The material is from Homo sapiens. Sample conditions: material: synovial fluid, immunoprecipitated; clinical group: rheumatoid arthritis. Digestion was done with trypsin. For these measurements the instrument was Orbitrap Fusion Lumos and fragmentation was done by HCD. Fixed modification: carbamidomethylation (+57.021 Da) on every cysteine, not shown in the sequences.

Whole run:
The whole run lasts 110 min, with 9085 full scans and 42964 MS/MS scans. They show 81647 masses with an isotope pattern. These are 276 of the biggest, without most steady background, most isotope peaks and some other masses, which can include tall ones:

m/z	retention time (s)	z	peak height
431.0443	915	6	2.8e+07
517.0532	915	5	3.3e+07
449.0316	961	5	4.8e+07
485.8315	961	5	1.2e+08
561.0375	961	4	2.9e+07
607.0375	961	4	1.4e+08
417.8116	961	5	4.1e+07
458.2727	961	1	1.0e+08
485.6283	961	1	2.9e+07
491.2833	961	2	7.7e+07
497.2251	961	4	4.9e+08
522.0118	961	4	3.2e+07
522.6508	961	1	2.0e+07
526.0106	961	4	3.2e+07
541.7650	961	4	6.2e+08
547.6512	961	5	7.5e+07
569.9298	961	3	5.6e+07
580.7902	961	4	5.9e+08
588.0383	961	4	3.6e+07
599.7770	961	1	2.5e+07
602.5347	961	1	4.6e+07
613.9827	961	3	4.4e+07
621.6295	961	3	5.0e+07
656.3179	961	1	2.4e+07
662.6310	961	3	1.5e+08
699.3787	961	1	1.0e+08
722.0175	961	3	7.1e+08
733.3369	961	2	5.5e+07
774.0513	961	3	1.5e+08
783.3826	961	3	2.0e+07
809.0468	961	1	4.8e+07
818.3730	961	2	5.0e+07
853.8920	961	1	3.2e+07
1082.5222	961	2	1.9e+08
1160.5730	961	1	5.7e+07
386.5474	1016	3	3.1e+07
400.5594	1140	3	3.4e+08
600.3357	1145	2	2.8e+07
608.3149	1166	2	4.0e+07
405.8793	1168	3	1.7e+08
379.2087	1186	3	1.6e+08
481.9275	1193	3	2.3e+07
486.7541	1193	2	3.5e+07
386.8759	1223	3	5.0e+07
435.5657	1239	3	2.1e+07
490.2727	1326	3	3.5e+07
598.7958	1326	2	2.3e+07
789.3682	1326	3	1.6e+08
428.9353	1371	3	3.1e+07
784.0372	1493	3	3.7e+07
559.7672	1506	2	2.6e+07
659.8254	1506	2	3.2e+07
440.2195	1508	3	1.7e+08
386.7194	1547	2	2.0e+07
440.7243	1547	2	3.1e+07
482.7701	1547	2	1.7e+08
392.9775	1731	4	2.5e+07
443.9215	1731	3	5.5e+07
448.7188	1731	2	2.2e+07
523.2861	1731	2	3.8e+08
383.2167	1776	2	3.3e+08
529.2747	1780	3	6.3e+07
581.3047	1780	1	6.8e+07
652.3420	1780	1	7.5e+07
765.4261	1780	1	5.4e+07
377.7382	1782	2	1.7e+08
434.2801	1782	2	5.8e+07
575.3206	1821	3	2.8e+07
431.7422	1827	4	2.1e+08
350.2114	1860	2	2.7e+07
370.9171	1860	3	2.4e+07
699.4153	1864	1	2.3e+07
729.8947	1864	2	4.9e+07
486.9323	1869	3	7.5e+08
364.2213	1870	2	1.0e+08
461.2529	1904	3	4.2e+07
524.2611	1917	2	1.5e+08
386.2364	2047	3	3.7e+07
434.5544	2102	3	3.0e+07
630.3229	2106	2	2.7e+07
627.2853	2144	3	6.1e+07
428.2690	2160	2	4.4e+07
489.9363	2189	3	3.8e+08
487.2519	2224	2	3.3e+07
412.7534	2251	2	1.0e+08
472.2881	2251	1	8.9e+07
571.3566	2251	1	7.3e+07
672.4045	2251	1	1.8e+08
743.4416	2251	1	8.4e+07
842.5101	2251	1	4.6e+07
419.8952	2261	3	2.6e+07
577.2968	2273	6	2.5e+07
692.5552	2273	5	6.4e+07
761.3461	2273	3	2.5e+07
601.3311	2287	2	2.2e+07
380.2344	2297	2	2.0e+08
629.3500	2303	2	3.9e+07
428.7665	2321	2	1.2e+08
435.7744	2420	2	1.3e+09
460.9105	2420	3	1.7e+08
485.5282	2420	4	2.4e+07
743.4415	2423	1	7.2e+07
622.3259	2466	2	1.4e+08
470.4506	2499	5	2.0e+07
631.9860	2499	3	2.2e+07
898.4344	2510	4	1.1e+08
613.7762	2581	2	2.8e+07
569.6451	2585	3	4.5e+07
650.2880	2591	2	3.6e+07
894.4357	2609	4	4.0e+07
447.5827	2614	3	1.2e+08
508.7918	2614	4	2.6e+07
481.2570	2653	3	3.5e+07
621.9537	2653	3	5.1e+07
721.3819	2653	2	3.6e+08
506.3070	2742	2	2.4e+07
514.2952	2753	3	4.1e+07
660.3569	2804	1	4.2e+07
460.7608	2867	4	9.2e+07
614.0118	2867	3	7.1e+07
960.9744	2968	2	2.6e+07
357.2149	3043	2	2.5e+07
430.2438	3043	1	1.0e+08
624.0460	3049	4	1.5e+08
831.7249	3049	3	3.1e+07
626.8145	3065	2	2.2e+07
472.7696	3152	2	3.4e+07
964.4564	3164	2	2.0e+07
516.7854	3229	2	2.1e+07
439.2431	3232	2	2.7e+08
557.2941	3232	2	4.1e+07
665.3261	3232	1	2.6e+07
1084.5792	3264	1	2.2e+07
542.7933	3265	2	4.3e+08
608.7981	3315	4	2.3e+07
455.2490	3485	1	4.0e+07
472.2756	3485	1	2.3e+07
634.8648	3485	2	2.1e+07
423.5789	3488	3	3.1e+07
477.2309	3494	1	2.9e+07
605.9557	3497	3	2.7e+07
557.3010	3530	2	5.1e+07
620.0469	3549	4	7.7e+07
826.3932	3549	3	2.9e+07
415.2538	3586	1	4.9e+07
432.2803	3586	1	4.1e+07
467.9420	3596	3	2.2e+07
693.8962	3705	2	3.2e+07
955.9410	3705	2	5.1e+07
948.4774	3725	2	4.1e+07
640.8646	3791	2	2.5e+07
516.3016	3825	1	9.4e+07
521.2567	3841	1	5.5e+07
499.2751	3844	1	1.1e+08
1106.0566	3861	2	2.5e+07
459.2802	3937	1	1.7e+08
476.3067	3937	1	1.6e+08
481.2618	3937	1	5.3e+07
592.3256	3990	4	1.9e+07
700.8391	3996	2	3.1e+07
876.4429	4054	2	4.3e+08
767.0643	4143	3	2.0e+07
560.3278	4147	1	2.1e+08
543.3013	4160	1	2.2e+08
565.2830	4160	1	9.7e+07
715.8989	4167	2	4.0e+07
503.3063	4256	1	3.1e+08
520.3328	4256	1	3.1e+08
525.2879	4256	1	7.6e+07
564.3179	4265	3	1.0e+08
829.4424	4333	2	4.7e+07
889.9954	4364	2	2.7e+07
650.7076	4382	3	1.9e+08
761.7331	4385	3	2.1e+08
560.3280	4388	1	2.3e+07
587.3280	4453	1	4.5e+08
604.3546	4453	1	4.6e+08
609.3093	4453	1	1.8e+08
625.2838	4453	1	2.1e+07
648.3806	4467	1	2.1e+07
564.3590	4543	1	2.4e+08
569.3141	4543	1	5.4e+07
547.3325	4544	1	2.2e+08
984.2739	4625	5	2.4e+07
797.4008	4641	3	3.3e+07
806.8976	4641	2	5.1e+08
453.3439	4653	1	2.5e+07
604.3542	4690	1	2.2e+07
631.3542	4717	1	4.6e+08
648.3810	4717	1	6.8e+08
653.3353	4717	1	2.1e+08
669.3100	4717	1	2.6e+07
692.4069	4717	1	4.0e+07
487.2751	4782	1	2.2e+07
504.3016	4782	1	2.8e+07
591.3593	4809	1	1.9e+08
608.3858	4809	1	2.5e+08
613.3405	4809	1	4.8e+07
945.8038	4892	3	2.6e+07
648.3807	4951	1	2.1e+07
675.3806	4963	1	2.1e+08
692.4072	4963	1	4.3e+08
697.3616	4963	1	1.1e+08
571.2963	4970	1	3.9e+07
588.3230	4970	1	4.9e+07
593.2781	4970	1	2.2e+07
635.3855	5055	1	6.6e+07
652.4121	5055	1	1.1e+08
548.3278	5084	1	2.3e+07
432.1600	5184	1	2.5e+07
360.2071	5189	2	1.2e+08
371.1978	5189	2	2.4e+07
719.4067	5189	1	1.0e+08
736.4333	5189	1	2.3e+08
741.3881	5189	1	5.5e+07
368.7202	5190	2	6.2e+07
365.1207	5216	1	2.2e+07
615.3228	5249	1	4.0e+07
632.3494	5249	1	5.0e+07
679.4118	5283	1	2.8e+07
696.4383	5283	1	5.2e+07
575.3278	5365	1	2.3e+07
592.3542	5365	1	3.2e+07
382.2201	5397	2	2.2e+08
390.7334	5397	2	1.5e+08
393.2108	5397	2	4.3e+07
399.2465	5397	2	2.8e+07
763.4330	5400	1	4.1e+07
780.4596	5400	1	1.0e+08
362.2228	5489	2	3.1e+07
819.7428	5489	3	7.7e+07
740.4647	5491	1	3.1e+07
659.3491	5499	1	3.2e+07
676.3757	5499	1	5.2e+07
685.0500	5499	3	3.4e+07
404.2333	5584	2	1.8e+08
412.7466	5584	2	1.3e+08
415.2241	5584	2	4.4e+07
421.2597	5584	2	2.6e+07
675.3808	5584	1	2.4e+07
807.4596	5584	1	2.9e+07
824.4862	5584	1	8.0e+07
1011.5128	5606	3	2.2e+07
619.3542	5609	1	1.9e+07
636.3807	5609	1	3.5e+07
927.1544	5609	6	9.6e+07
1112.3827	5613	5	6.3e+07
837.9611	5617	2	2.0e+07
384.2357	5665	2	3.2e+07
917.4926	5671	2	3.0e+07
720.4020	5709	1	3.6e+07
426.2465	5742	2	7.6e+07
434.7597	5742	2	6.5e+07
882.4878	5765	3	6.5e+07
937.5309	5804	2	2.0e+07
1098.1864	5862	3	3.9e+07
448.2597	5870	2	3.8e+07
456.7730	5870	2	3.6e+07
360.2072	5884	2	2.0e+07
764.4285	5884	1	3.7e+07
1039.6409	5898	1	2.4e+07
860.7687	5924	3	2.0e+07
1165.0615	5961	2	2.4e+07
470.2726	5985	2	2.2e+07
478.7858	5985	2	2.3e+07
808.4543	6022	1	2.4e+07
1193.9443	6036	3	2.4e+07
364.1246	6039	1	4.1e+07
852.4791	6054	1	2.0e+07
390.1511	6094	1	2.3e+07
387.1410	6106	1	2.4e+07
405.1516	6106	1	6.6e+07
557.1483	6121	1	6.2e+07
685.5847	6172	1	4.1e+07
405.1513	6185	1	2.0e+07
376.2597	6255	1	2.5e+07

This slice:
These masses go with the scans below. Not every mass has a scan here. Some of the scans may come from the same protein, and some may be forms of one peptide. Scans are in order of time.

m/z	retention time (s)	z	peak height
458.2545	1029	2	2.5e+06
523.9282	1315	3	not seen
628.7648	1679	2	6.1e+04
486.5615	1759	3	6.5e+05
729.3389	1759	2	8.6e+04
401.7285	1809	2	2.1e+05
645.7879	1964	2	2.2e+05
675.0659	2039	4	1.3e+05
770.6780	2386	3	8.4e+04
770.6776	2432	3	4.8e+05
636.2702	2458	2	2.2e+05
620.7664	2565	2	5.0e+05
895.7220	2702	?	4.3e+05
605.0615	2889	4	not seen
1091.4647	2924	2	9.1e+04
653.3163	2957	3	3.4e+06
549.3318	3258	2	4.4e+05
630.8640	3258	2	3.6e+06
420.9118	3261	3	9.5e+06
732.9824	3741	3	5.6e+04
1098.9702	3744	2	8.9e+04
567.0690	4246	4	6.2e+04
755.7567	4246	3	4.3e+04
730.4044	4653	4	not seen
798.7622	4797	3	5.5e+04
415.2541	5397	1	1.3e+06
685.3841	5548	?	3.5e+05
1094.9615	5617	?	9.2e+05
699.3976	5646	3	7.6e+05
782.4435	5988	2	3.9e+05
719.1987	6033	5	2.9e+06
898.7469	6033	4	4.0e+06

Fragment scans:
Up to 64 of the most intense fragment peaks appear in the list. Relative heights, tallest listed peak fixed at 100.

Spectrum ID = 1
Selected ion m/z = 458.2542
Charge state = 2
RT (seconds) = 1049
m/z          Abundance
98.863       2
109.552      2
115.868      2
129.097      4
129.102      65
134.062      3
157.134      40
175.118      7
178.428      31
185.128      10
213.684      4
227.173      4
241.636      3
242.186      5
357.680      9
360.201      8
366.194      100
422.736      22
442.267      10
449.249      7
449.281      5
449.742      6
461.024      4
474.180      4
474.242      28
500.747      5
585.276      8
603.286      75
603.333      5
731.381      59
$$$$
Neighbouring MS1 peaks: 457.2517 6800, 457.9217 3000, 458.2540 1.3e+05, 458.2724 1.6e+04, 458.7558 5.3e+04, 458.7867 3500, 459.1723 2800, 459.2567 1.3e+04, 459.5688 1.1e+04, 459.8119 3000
Peak identities:
- 175.118: y1
- 360.201: y4
- 474.242: y5
- 603.286: y6
- 731.381: y7
- 366.194: y7^2
- 422.736: y8^2
- 185.128: b2
- 442.267: b4
- 585.276: y6-18
- 357.680: y7-17^2
- 157.134: a2
- 449.249: precursor-18^2
- 449.742: precursor-17^2
- 242.186: internal LK
Peptide: ALKENGGAR, 0.99

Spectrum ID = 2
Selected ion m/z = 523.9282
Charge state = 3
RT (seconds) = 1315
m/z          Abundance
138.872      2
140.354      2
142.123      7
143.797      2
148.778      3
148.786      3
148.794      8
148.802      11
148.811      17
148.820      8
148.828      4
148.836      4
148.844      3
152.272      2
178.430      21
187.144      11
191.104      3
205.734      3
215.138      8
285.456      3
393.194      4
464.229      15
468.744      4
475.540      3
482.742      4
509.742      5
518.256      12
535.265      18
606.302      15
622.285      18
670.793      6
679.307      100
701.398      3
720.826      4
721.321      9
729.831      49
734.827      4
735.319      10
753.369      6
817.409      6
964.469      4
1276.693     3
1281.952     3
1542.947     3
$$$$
Peak identities:
- 393.194: y3
- 464.229: y4
- 535.265: y5
- 606.302: y6
- 753.369: y7
- 817.409: b7
- 964.469: b8
- 482.742: b8^2
- 518.256: b9^2
- 509.742: b9-17^2
Peptide: KTKNSEEFAAAMSR, 0.90

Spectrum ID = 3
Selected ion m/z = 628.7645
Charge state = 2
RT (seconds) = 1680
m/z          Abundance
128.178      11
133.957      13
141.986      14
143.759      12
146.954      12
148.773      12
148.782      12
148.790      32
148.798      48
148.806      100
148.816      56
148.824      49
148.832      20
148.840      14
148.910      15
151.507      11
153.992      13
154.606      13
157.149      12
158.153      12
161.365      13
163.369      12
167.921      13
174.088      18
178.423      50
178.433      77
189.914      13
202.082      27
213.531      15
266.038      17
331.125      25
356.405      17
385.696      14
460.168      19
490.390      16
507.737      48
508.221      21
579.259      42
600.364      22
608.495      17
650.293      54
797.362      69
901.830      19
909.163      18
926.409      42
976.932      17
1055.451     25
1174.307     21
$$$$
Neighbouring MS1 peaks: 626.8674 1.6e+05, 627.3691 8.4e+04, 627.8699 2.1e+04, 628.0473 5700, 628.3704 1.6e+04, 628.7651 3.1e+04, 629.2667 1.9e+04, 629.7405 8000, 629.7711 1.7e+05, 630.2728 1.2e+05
Peak identities:
- 508.221: y4
- 579.259: y5
- 650.293: y6
- 797.362: y7
- 926.409: y8
- 1055.451: y9
- 202.082: b2
- 331.125: b3
- 460.168: b4
- 174.088: a2
Peptide: NSEEFAAAM(+15.99)S(+27.99)R, 0.85

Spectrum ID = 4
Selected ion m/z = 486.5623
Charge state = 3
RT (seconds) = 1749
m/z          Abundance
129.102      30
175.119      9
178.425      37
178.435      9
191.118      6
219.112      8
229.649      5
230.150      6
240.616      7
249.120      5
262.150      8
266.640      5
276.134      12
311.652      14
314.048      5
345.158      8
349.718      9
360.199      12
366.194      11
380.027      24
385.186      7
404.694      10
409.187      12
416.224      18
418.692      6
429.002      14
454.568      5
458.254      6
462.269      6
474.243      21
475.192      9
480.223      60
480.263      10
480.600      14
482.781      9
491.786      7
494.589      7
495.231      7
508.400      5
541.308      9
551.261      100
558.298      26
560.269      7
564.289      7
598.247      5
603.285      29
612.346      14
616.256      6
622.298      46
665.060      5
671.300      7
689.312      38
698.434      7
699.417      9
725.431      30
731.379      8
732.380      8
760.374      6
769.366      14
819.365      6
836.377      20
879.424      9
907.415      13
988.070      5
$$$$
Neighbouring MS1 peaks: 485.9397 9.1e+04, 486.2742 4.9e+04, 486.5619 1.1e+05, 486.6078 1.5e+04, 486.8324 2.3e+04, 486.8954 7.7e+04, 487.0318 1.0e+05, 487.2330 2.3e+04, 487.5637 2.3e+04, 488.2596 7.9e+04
Peak identities:
- 175.119: y1
- 262.150: y2
- 409.187: y3
- 480.223: y4
- 240.616: y4^2
- 551.261: y5
- 276.134: y5^2
- 622.298: y6
- 311.652: y6^2
- 769.366: y7
- 385.186: y7^2
- 230.150: b2
- 560.269: b5
- 689.312: b6
- 345.158: b6^2
- 836.377: b7
- 418.692: b7^2
- 907.415: b8
- 416.224: y4-64
- 558.298: y6-64
- 671.300: b6-18
- 879.424: a8
- 191.118: internal FA-28
- 219.112: internal FA
Peptide: TKNSEEFAAAM(+15.99)SR, 0.98

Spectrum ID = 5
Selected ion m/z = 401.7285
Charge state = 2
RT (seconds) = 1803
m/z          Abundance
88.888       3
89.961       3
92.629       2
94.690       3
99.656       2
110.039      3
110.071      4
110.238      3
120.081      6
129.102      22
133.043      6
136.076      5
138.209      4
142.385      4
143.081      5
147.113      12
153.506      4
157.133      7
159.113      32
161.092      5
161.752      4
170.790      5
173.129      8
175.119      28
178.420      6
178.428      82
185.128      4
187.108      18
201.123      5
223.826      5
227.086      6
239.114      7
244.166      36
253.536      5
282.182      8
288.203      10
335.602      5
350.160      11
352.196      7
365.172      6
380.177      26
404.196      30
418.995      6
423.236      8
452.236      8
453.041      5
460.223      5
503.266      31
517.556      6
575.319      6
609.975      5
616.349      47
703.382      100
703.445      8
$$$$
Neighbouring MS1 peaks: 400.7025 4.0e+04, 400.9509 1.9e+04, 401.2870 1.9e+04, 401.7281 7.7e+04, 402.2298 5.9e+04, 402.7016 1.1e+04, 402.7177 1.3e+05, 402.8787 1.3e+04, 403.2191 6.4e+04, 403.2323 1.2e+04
Peak identities:
- 147.113: y1
- 244.166: y2
- 404.196: y3
- 503.266: y4
- 616.349: y5
- 703.382: y6
- 352.196: y6^2
- 187.108: b2
- 129.102: y1-18
- 282.182: b3-18
- 159.113: a2
- 173.129: internal SL-28
- 201.123: internal SL
- 460.223: internal SLVC
- 133.043: imm C(cam)
Peptide: VSLVCPK, 0.99

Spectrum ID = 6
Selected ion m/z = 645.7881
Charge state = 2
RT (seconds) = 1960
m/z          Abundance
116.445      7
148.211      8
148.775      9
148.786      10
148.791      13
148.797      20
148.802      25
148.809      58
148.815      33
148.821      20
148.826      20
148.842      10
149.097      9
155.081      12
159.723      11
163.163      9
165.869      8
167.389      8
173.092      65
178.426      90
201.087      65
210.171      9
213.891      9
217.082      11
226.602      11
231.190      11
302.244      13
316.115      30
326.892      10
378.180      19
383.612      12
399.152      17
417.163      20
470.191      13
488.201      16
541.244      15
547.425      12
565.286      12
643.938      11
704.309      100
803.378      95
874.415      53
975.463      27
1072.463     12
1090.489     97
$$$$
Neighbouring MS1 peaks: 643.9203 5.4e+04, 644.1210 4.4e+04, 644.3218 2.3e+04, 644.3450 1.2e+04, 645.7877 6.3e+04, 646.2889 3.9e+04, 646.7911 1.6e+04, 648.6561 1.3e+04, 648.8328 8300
Peak identities:
- 378.180: y3
- 541.244: y4
- 704.309: y5
- 803.378: y6
- 874.415: y7
- 975.463: y8
- 1090.489: y9
- 201.087: b2
- 316.115: b3
- 417.163: b4
- 488.201: b5
- 399.152: b4-18
- 470.191: b5-18
- 173.092: a2
- 217.082: internal DT
Peptide: AEDTAVYYCAK, 0.99

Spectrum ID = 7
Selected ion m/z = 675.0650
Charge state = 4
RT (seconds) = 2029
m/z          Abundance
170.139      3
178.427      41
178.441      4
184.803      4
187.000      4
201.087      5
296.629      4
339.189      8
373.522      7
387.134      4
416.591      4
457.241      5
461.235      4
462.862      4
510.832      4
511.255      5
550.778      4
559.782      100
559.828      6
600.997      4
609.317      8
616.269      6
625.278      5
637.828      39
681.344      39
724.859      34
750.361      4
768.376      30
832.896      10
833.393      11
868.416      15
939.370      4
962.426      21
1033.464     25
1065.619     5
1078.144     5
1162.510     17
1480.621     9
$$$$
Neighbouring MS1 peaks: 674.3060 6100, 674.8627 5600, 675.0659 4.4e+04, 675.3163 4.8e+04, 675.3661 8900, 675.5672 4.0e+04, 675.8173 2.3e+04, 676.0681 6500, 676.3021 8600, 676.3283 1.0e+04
Peak identities:
- 339.189: y6^2
- 511.255: y10^2
- 559.782: y11^2
- 373.522: y11^3
- 609.317: y12^2
- 637.828: y13^2
- 681.344: y14^2
- 724.859: y15^2
- 768.376: y16^2
- 832.896: y17^2
- 868.416: y18^2
- 962.426: b7
- 1033.464: b8
- 1162.510: b9
- 625.278: b10^2
- 1480.621: b13
- 550.778: y11-18^2
- 616.269: b10-18^2
- 201.087: internal EA
- 833.393: y17^2+i
Peptide: KYTYNYEAESSSGVPGTADSRSATR, 0.90

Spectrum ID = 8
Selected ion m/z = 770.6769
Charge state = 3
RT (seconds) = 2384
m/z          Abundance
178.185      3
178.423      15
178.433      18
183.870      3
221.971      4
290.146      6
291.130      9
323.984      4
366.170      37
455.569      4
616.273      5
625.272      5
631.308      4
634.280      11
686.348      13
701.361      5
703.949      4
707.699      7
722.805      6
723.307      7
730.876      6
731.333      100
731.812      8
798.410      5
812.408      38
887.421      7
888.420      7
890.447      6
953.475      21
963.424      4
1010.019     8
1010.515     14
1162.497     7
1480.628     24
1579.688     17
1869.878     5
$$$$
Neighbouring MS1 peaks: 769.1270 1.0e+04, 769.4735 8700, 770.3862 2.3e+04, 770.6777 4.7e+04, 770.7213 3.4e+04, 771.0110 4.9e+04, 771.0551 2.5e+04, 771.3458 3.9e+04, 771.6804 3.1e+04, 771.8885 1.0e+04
Peak identities:
- 290.146: y2
- 634.280: y6
- 731.333: y7
- 366.170: y7^2
- 887.421: y9
- 1162.497: b9
- 625.272: b10^2
- 1480.628: b13
- 1579.688: b14
- 616.273: y6-18
- 731.812: b13-18^2
- 888.420: y9+i
Peptide: KYTYNYEAESSSGVPGTADS(+27.99)R, 0.40

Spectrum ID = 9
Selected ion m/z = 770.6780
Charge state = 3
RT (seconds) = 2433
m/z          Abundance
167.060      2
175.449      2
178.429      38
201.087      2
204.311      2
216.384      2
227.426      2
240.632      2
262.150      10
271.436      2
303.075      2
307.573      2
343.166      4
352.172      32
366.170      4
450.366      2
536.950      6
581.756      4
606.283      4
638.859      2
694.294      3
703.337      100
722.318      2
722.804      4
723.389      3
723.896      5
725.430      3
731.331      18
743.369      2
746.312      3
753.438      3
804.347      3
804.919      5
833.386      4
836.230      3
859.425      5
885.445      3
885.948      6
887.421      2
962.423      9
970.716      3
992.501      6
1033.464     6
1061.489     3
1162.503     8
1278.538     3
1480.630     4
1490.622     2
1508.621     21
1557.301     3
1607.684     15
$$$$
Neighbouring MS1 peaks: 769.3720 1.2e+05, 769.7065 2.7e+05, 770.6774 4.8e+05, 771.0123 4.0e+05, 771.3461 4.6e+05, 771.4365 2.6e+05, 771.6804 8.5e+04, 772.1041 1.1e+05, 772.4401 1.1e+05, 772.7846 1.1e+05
Peak identities:
- 262.150: y2
- 606.283: y6
- 703.337: y7
- 352.172: y7^2
- 859.425: y9
- 1061.489: y11
- 833.386: b6
- 962.423: b7
- 1033.464: b8
- 1162.503: b9
- 581.756: b9^2
- 1508.621: b13
- 1607.684: b14
- 804.347: b14^2
- 343.166: y7-18^2
- 1480.630: a13
- 201.087: internal EA
Peptide: KYTYNYEAESSS(+27.99)GVPGTADSR, 0.40 / KYTYNYEAESS(+27.99)SGVPGTADSR, 0.40

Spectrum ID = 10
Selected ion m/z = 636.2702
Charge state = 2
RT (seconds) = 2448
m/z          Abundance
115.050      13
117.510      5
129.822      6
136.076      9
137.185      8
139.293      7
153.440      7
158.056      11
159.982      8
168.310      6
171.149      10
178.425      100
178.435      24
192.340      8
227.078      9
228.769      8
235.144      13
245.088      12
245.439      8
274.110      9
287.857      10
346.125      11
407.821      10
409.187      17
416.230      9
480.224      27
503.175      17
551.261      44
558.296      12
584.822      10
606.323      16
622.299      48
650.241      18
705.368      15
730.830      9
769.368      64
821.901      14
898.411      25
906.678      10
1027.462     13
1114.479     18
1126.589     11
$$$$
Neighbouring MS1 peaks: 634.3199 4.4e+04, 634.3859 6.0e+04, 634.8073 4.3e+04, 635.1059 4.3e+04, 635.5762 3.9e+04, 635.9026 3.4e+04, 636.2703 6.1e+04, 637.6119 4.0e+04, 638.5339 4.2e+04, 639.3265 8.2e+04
Relative to scan 4, this peptide measures about 186.14 Da lighter. Shared peaks include scan 4's y3, y4, y5, y6 and y7. Moved by the same mass: scan 4's b6 to 503.175 (b4 here), b7 to 650.241 (b5 here).
Peak identities:
- 409.187: y3
- 480.224: y4
- 551.261: y5
- 622.299: y6
- 769.368: y7
- 898.411: y8
- 1027.462: y9
- 1114.479: y10
- 158.056: b1
- 245.088: b2
- 503.175: b4
- 650.241: b5
- 705.368: y7-64
- 227.078: b2-18
- 346.125: internal SEE
Peptide: (+43.01)-NSEEFAAAM(+15.99)SR, 0.90

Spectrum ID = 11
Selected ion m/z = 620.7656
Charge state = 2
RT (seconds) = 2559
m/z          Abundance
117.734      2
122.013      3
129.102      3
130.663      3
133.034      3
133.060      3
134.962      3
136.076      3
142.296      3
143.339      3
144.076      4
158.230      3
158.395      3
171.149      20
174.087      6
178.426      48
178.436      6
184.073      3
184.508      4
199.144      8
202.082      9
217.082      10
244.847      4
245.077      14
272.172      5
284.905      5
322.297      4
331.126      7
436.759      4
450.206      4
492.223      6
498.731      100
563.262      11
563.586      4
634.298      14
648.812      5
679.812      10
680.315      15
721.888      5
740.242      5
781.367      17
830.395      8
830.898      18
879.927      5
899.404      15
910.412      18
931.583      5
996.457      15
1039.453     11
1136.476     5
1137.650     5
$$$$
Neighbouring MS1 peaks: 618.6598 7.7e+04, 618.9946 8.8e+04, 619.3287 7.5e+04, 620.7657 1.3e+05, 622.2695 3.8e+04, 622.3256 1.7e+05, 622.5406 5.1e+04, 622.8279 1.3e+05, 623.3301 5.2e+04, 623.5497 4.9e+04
Against scan 3, the neutral mass is about 16.00 Da lighter. Shared peaks include scan 3's b2 and b3. Moved by the same mass: scan 3's y4 to 492.223, y5 to 563.262, y6 to 634.298, y7 to 781.367, y8 to 910.412.
Peak identities:
- 492.223: y4
- 563.262: y5
- 634.298: y6
- 781.367: y7
- 910.412: y8
- 1039.453: y9
- 202.082: b2
- 331.126: b3
- 184.073: b2-18
- 174.087: a2
Peptide: NSEEFAAAMS(+27.99)R, 0.80

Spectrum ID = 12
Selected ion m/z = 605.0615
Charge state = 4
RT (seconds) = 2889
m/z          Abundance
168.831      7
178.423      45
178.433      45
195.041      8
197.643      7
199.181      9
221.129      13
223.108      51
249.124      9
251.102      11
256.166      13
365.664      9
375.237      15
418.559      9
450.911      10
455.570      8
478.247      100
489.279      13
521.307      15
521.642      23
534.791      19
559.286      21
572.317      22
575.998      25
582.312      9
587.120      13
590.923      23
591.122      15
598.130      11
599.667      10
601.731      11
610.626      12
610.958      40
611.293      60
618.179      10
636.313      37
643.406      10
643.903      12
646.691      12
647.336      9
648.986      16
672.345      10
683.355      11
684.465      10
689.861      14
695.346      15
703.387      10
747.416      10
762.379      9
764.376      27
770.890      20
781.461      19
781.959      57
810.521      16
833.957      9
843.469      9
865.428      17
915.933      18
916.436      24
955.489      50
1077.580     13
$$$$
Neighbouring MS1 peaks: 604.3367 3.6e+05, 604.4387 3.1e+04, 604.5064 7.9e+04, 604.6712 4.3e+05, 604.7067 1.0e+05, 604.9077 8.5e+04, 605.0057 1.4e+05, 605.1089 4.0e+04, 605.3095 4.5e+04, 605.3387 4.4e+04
Peak identities:
- 375.237: y3
- 489.279: y4
- 636.313: y5
- 764.376: y6
- 249.124: b2
- 770.890: b13^2
- 572.317: y5-64
- 762.379: b13-17^2
- 221.129: a2
Peptide: FTISRDNSKNTLYLQM(+15.99)NSLR, 0.90

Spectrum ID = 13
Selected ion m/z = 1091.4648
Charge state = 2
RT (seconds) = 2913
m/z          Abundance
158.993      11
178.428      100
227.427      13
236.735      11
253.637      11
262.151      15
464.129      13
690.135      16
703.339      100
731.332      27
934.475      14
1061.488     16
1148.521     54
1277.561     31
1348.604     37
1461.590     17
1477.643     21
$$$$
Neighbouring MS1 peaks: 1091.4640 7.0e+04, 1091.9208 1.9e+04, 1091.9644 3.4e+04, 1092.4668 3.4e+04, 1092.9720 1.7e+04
Peak identities:
- 262.151: y2
- 703.339: y7
- 1061.488: y11
- 1148.521: y12
- 1277.561: y13
- 1348.604: y14
- 1477.643: y15
- 1461.590: b13-18
Peptide: YTYNYEAESS(+27.99)SGVPGTADSR, 0.20 / YTYNYEAESSS(+27.99)GVPGTADSR, 0.20

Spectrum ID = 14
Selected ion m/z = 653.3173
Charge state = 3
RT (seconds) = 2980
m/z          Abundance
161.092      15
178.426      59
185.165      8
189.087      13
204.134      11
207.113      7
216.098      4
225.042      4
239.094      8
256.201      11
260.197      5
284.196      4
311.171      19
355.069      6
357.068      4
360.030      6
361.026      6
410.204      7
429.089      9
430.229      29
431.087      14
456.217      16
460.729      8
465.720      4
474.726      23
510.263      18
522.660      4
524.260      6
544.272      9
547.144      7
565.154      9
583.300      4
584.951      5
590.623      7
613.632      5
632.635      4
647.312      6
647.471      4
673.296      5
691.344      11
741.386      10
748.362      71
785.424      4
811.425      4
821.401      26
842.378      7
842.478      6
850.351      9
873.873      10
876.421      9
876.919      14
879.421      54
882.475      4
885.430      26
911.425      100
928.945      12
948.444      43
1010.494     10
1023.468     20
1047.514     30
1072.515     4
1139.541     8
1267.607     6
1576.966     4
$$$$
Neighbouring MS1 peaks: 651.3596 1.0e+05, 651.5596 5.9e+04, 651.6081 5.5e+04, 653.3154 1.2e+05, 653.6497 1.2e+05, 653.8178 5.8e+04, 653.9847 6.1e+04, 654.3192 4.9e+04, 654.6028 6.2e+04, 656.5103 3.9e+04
Peak identities:
- 204.134: y2
- 430.229: y4
- 544.272: y5
- 691.344: y6
- 748.362: y7
- 911.425: y8
- 456.217: y8^2
- 1010.494: y9
- 1139.541: y10
- 741.386: y13^2
- 821.401: y14^2
- 885.430: y15^2
- 590.623: y15^3
- 928.945: y16^2
- 189.087: b2
- 410.204: b7^2
- 948.444: b8
- 474.726: b8^2
- 1047.514: b9
- 524.260: b9^2
- 1267.607: b11
- 876.421: y15-18^2
- 876.919: y15-17^2
- 673.296: b6-18
- 465.720: b8-18^2
- 161.092: a2
- 647.312: precursor-18^3
- 216.098: internal SQ
Peptide: TSQCTLKEVYGFNPEGK, 0.99

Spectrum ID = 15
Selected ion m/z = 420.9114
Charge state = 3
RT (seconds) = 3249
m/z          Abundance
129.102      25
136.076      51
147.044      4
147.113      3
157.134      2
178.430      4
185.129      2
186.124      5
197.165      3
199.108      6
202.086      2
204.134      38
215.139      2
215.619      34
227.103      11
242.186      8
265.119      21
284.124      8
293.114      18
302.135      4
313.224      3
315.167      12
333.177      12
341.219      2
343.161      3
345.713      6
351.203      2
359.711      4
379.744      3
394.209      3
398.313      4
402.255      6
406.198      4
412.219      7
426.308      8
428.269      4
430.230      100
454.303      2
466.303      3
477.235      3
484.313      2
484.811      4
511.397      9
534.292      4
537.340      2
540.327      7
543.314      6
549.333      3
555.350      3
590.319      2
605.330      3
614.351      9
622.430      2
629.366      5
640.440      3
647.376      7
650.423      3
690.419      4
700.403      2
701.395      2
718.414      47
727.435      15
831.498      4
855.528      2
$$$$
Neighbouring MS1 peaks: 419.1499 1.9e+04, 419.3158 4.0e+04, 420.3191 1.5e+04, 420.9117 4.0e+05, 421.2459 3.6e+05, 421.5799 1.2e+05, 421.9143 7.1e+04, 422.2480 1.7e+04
Peak identities:
- 147.113: y1
- 204.134: y2
- 333.177: y3
- 430.230: y4
- 215.619: y4^2
- 543.314: y5
- 614.351: y6
- 727.435: y7
- 855.528: y8
- 428.269: y8^2
- 484.811: y9^2
- 549.333: y10^2
- 293.114: b2
- 406.198: b3
- 534.292: b4
- 647.376: b5
- 718.414: b6
- 359.711: b6^2
- 831.498: b7
- 129.102: y1-18
- 186.124: y2-18
- 315.167: y3-18
- 412.219: y4-18
- 540.327: y10-18^2
- 629.366: b5-18
- 700.403: b6-18
- 265.119: a2
- 690.419: a6
- 157.134: internal LA-28
- 185.129: internal LA
- 199.108: internal PE-28
- 227.103: internal PE
- 242.186: internal LK
- 284.124: internal PEG
- 313.224: internal KLA
- 426.308: internal LKLA
- 484.313: internal ELKL
- 136.076: imm Y
Peptide: YELKLAIPEGK, 0.99

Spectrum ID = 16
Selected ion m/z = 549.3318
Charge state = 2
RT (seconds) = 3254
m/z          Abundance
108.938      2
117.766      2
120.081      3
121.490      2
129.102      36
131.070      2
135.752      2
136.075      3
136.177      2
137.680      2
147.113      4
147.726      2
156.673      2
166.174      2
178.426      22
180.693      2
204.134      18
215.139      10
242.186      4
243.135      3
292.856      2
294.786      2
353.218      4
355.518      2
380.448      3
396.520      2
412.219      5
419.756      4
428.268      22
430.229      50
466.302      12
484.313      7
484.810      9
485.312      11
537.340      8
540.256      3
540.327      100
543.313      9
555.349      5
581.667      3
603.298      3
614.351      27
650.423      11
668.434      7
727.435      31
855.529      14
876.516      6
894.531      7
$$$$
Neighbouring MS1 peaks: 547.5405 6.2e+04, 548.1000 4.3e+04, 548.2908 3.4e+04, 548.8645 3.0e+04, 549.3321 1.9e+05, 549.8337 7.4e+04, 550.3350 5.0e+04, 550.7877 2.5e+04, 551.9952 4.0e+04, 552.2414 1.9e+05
Relative to scan 15, the neutral mass is about 163.06 Da lighter. The peaks in common include scan 15's y2, y4, y5, y6, y7, y8, y8^2 and y9^2. Shifted by that mass: that scan's b3 to 243.135 (b2 here), b5 to 484.313 (b4 here), b6 to 555.349 (b5 here), b7 to 668.434 (b6 here).
Peak identities:
- 147.113: y1
- 204.134: y2
- 430.229: y4
- 543.313: y5
- 614.351: y6
- 727.435: y7
- 855.529: y8
- 428.268: y8^2
- 484.810: y9^2
- 243.135: b2
- 484.313: b4
- 555.349: b5
- 668.434: b6
- 894.531: b8
- 129.102: y1-18
- 412.219: y4-18
- 419.756: y8-17^2
- 353.218: b3-18
- 466.302: b4-18
- 537.340: b5-18
- 650.423: b6-18
- 876.516: b8-18
- 215.139: a2
- 540.327: precursor-18^2
- 242.186: internal LK
Peptide: ELKLAIPEGK, 0.99

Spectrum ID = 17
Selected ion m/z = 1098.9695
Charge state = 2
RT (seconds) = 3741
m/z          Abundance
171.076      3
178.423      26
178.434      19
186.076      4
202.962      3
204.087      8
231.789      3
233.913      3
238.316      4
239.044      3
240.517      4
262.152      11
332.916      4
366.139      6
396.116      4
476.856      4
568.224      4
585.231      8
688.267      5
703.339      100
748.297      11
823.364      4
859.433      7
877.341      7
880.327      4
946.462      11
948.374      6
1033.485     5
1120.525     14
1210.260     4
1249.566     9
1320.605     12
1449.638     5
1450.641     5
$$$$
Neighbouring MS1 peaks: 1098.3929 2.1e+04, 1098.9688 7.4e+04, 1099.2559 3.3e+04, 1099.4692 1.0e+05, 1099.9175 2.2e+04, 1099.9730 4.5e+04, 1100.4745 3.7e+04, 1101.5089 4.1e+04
Peak identities:
- 262.152: y2
- 703.339: y7
- 859.433: y9
- 946.462: y10
- 1033.485: y11
- 1120.525: y12
- 1249.566: y13
- 1320.605: y14
- 1449.638: y15
- 585.231: b4
- 748.297: b5
- 877.341: b6
- 948.374: b7
- 1450.641: y15+i
Peptide: (+43.01)-YTYNYEAESSSGVPGTADSR, 0.85

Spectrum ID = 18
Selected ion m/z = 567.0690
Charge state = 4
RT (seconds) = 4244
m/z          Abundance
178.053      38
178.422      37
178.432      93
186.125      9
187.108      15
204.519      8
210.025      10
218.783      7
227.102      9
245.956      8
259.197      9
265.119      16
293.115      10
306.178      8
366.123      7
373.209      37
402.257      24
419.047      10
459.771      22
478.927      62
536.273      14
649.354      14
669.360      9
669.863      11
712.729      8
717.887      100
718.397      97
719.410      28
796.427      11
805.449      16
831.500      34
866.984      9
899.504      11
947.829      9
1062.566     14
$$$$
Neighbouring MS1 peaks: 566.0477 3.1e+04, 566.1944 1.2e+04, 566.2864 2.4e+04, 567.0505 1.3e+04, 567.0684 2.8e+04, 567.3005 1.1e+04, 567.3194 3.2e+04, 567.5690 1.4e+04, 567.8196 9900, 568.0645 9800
Compared with scan 15, this peptide measures about 1004.53 Da heavier. Recurring here: scan 15's b2 and b7. Shifted by that mass, divided by the ion's charge: scan 15's y4^2 to 717.887 (y12^2 here).
Peak identities:
- 373.209: y3
- 187.108: y3^2
- 536.273: y4
- 649.354: y5
- 796.427: y6
- 669.360: y11^2
- 717.887: y12^2
- 478.927: y12^3
- 293.115: b2
- 831.500: b7
- 265.119: a2
- 669.863: y11^2+i
Peptide: YELKLAIPEGKQVFLYPEK, 0.90

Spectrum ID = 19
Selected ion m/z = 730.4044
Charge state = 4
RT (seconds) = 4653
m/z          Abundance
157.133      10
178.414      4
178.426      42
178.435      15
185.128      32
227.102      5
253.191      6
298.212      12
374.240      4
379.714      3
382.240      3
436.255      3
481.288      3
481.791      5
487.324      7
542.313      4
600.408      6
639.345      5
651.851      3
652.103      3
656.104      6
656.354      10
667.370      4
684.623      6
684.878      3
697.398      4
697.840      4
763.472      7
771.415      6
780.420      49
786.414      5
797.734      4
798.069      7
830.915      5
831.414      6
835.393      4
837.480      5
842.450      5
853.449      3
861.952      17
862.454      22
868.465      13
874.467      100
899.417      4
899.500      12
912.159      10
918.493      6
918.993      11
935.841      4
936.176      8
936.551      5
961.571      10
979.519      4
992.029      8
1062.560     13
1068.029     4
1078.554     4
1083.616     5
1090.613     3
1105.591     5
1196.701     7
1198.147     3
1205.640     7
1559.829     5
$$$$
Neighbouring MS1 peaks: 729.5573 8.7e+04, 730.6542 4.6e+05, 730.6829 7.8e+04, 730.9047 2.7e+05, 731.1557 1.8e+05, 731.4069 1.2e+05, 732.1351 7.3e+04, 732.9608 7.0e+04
Peak identities:
- 374.240: y3
- 487.324: y4
- 600.408: y5
- 763.472: y6
- 382.240: y6^2
- 961.571: y8
- 481.288: y8^2
- 1090.613: y9
- 1205.640: y10
- 667.370: y11^2
- 1559.829: y13
- 780.420: y13^2
- 861.952: y14^2
- 918.493: y15^2
- 992.029: y16^2
- 1105.591: y18^2
- 1198.147: y20^2
- 874.467: y22^3
- 656.104: y22^4
- 912.159: y23^3
- 935.841: y24^3
- 185.128: b2
- 298.212: b3
- 837.480: b8
- 936.551: b9
- 1083.616: b10
- 542.313: b10^2
- 1196.701: b11
- 979.519: b17^2
- 771.415: y13-18^2
- 157.133: a2
- 227.102: internal PE
- 639.345: internal PEGKQV
- 656.354: y22^4+i
- 862.454: y14^2+i
- 918.993: y15^2+i
- 936.176: y24^3+i
Peptide: LAIPEGKQVFLYPEKDEPTYILNIK, 0.99

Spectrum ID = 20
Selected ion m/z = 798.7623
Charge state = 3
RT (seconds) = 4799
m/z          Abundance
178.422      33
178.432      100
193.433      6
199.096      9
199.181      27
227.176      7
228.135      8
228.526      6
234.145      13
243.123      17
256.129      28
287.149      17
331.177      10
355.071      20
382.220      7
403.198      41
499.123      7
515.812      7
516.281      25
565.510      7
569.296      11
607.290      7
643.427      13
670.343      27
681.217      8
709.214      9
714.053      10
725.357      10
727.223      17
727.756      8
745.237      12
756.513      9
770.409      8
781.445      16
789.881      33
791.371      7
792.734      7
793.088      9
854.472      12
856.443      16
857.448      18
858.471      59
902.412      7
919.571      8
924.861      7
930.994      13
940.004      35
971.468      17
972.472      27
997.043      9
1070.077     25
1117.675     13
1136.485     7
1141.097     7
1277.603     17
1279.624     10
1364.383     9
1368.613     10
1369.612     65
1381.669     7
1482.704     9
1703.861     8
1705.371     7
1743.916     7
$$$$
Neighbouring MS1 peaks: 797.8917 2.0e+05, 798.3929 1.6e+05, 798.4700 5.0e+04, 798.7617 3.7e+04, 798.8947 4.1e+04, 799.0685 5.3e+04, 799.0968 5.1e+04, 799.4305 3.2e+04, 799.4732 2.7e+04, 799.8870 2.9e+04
Peak identities:
- 643.427: y5
- 756.513: y6
- 919.571: y7
- 1117.675: y9
- 858.471: y14^2
- 940.004: y15^2
- 1070.077: y17^2
- 256.129: b2
- 403.198: b3
- 516.281: b4
- 1277.603: b10
- 930.994: y15-18^2
- 228.135: a2
- 793.088: precursor-17^3
Peptide: (+27.99)-QVFLYPEKDEPTYILNIKR, 0.40

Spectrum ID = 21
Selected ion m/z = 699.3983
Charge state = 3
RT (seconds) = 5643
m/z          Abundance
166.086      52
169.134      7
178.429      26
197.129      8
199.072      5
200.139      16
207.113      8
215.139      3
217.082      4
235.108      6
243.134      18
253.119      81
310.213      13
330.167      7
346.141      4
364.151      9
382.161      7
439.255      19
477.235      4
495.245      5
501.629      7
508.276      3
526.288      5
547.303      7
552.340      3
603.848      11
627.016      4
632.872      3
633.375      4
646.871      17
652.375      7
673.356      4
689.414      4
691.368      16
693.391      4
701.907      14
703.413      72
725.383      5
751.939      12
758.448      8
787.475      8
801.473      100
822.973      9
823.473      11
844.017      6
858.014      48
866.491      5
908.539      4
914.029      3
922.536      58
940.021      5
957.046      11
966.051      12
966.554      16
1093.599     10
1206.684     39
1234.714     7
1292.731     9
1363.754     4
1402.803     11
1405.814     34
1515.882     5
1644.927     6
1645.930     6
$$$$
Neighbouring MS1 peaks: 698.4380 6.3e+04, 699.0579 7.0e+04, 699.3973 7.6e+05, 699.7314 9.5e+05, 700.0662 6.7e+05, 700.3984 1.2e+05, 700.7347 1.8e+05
Peak identities:
- 166.086: y1
- 253.119: y2
- 382.161: y3
- 495.245: y4
- 691.368: y6
- 200.139: b2
- 725.383: b7
- 1292.731: b12
- 646.871: b12^2
- 1405.814: b13
- 703.413: b13^2
- 751.939: b14^2
- 801.473: b15^2
- 858.014: b16^2
- 922.536: b17^2
- 966.051: b18^2
- 235.108: y2-18
- 364.151: y3-18
- 477.235: y4-18
- 673.356: y6-18
- 940.021: y17-18^2
- 914.029: b17-17^2
- 957.046: b18-18^2
- 693.391: precursor-18^3
- 169.134: internal PV-28
- 197.129: internal PV
- 199.072: internal ES-18
- 215.139: internal LE-28
- 217.082: internal ES
- 243.134: internal LE
- 310.213: internal LPV
- 330.167: internal LES
- 439.255: internal PVLE
- 526.288: internal PVLES
- 966.554: b18^2+i
Peptide: AKPALEDLRQGLLPVLESF, 0.99

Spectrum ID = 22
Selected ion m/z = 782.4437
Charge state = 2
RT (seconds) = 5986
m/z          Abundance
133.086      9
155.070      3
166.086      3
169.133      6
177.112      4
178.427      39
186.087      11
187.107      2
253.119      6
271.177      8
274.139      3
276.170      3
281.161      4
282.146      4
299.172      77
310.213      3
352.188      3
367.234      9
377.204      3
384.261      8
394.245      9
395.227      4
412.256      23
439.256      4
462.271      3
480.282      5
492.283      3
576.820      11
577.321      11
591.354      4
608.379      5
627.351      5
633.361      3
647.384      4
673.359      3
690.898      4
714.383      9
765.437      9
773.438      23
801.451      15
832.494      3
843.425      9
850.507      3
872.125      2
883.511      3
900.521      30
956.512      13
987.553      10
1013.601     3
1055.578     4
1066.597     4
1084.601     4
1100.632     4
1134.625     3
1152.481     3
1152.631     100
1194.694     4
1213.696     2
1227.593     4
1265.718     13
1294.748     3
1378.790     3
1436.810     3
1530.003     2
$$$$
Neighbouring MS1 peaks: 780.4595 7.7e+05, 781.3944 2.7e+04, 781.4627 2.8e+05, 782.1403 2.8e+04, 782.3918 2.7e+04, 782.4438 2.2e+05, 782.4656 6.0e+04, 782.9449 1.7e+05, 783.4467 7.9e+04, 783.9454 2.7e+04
Peak identities:
- 166.086: y1
- 253.119: y2
- 352.188: y3
- 480.282: y4
- 627.351: y5
- 714.383: y6
- 843.425: y7
- 956.512: y8
- 1055.578: y9
- 1152.631: y10
- 576.820: y10^2
- 1265.718: y11
- 633.361: y11^2
- 1378.790: y12
- 186.087: b2
- 299.172: b3
- 412.256: b4
- 608.379: b6
- 850.507: b8
- 1084.601: b10
- 462.271: y4-18
- 1134.625: y10-18
- 281.161: b3-18
- 282.146: b3-17
- 394.245: b4-18
- 395.227: b4-17
- 492.283: b5-17
- 591.354: b6-17
- 832.494: b8-18
- 1066.597: b10-18
- 1194.694: b11-18
- 1294.748: b12-17
- 647.384: b12-18^2
- 690.898: b13-18^2
- 271.177: a3
- 384.261: a4
- 773.438: precursor-18^2
- 187.107: internal VS
- 276.170: internal FK
- 310.213: internal LPV
- 439.256: internal PVLE
- 673.359: internal PVLESF
- 577.321: y10^2+i
Peptide: QGLLPVLESFKVSF, 0.99

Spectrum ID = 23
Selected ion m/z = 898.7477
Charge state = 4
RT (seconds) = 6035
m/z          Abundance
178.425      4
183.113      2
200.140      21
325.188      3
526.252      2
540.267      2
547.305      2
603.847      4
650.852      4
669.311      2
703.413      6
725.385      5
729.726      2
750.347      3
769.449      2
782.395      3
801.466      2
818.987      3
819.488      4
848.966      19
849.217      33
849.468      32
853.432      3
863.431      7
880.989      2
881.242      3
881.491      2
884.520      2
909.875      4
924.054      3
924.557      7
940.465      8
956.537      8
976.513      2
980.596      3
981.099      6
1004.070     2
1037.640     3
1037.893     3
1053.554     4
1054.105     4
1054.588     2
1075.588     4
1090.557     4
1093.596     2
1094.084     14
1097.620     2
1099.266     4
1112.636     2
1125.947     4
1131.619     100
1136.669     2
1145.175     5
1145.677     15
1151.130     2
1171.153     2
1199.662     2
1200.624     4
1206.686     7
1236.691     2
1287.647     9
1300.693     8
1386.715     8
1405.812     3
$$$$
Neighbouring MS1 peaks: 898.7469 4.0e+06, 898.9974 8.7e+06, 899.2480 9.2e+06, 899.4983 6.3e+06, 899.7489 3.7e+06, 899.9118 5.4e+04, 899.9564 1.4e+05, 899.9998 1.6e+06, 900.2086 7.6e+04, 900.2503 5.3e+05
Relative to scan 21, the neutral mass is about 1495.79 Da heavier. The peaks in common include that scan's b2, b7, b13, b13^2 and b15^2.
Peak identities:
- 540.267: y4
- 669.311: y5
- 782.395: y6
- 853.432: y7
- 940.465: y8
- 1053.554: y9
- 1200.624: y10
- 1287.647: y11
- 1386.715: y12
- 1094.084: y19^2
- 729.726: y19^3
- 956.537: y25^3
- 1037.893: y27^3
- 1075.588: y28^3
- 1099.266: y29^3
- 1131.619: y30^3
- 848.966: y30^4
- 880.989: y31^4
- 200.140: b2
- 725.385: b7
- 1405.812: b13
- 703.413: b13^2
- 801.466: b15^2
- 183.113: b2-17
- 526.252: internal PALED
- 849.217: y30^4+i
- 849.468: y30^4+2i
- 881.242: y31^4+i
- 881.491: y31^4+2i
Peptide: AKPALEDLRQGLLPVLESFKVSFLSALEEYTK, 0.99

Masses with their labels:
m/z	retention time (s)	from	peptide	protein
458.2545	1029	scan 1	ALKENGGAR	APOA1
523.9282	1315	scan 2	KTKNSEEFAAAMSR	APOB
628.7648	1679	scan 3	NSEEFAAAM(+15.99)S(+27.99)R	APOB
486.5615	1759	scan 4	TKNSEEFAAAM(+15.99)SR	APOB
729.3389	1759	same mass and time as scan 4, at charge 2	TKNSEEFAAAM(+15.99)SR	APOB
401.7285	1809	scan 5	VSLVCPK	APOB
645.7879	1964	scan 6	AEDTAVYYCAK	IGHV3-30-5 (or a close relative)
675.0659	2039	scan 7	KYTYNYEAESSSGVPGTADSRSATR	APOB
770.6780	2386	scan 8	KYTYNYEAESSSGVPGTADS(+27.99)R (only a guess)	APOB, if the peptide is right
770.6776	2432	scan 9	KYTYNYEAESSS(+27.99)GVPGTADSR (site uncertain)	APOB
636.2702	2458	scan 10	(+43.01)-NSEEFAAAM(+15.99)SR	APOB
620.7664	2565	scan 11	NSEEFAAAMS(+27.99)R (uncertain)	APOB, if the peptide is right
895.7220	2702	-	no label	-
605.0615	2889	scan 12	FTISRDNSKNTLYLQM(+15.99)NSLR	IGHV3-30-5 (or a close relative)
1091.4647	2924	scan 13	YTYNYEAESS(+27.99)SGVPGTADSR (only a guess)	APOB, if the peptide is right
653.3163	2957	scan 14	TSQCTLKEVYGFNPEGK	APOB
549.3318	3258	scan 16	ELKLAIPEGK	APOB
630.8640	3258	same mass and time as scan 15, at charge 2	YELKLAIPEGK	APOB
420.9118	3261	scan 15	YELKLAIPEGK	APOB
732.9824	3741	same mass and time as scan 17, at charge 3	(+43.01)-YTYNYEAESSSGVPGTADSR	APOB
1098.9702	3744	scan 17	(+43.01)-YTYNYEAESSSGVPGTADSR	APOB
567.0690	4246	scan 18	YELKLAIPEGKQVFLYPEK	APOB
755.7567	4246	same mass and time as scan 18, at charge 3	YELKLAIPEGKQVFLYPEK	APOB
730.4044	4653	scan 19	LAIPEGKQVFLYPEKDEPTYILNIK	APOB
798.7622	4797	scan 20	(+27.99)-QVFLYPEKDEPTYILNIKR (only a guess)	APOB, if the peptide is right
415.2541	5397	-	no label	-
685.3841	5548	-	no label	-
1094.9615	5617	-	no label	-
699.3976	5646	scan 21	AKPALEDLRQGLLPVLESF	APOA1
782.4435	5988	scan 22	QGLLPVLESFKVSF	APOA1
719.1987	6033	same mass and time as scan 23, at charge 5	AKPALEDLRQGLLPVLESFKVSFLSALEEYTK	APOA1
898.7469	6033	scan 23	AKPALEDLRQGLLPVLESFKVSFLSALEEYTK	APOA1

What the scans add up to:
- Scans 1, 21, 22 and 23: 4 peptides of Apolipoprotein A-I (APOA1, P02647). These scans cover residues 204-212 and 231-262 of its 267 residues.
- Scans 2, 3, 4, 5, 7, 9, 10, 14, 15, 16, 17, 18 and 19: 12 peptides of Apolipoprotein B-100 (APOB, P04114). These scans cover residues 35-41, 51-75, 94-110 and 115-157 of its 4563 residues. Scans 8, 11, 13 and 20 may belong here too.
- Scans 6 and 12: 2 peptides of Immunoglobulin heavy variable 3-30-5 (IGHV3-30-5, P0DP03). These scans cover residues 87-117 of its 117 residues. Each could also come from a close relative.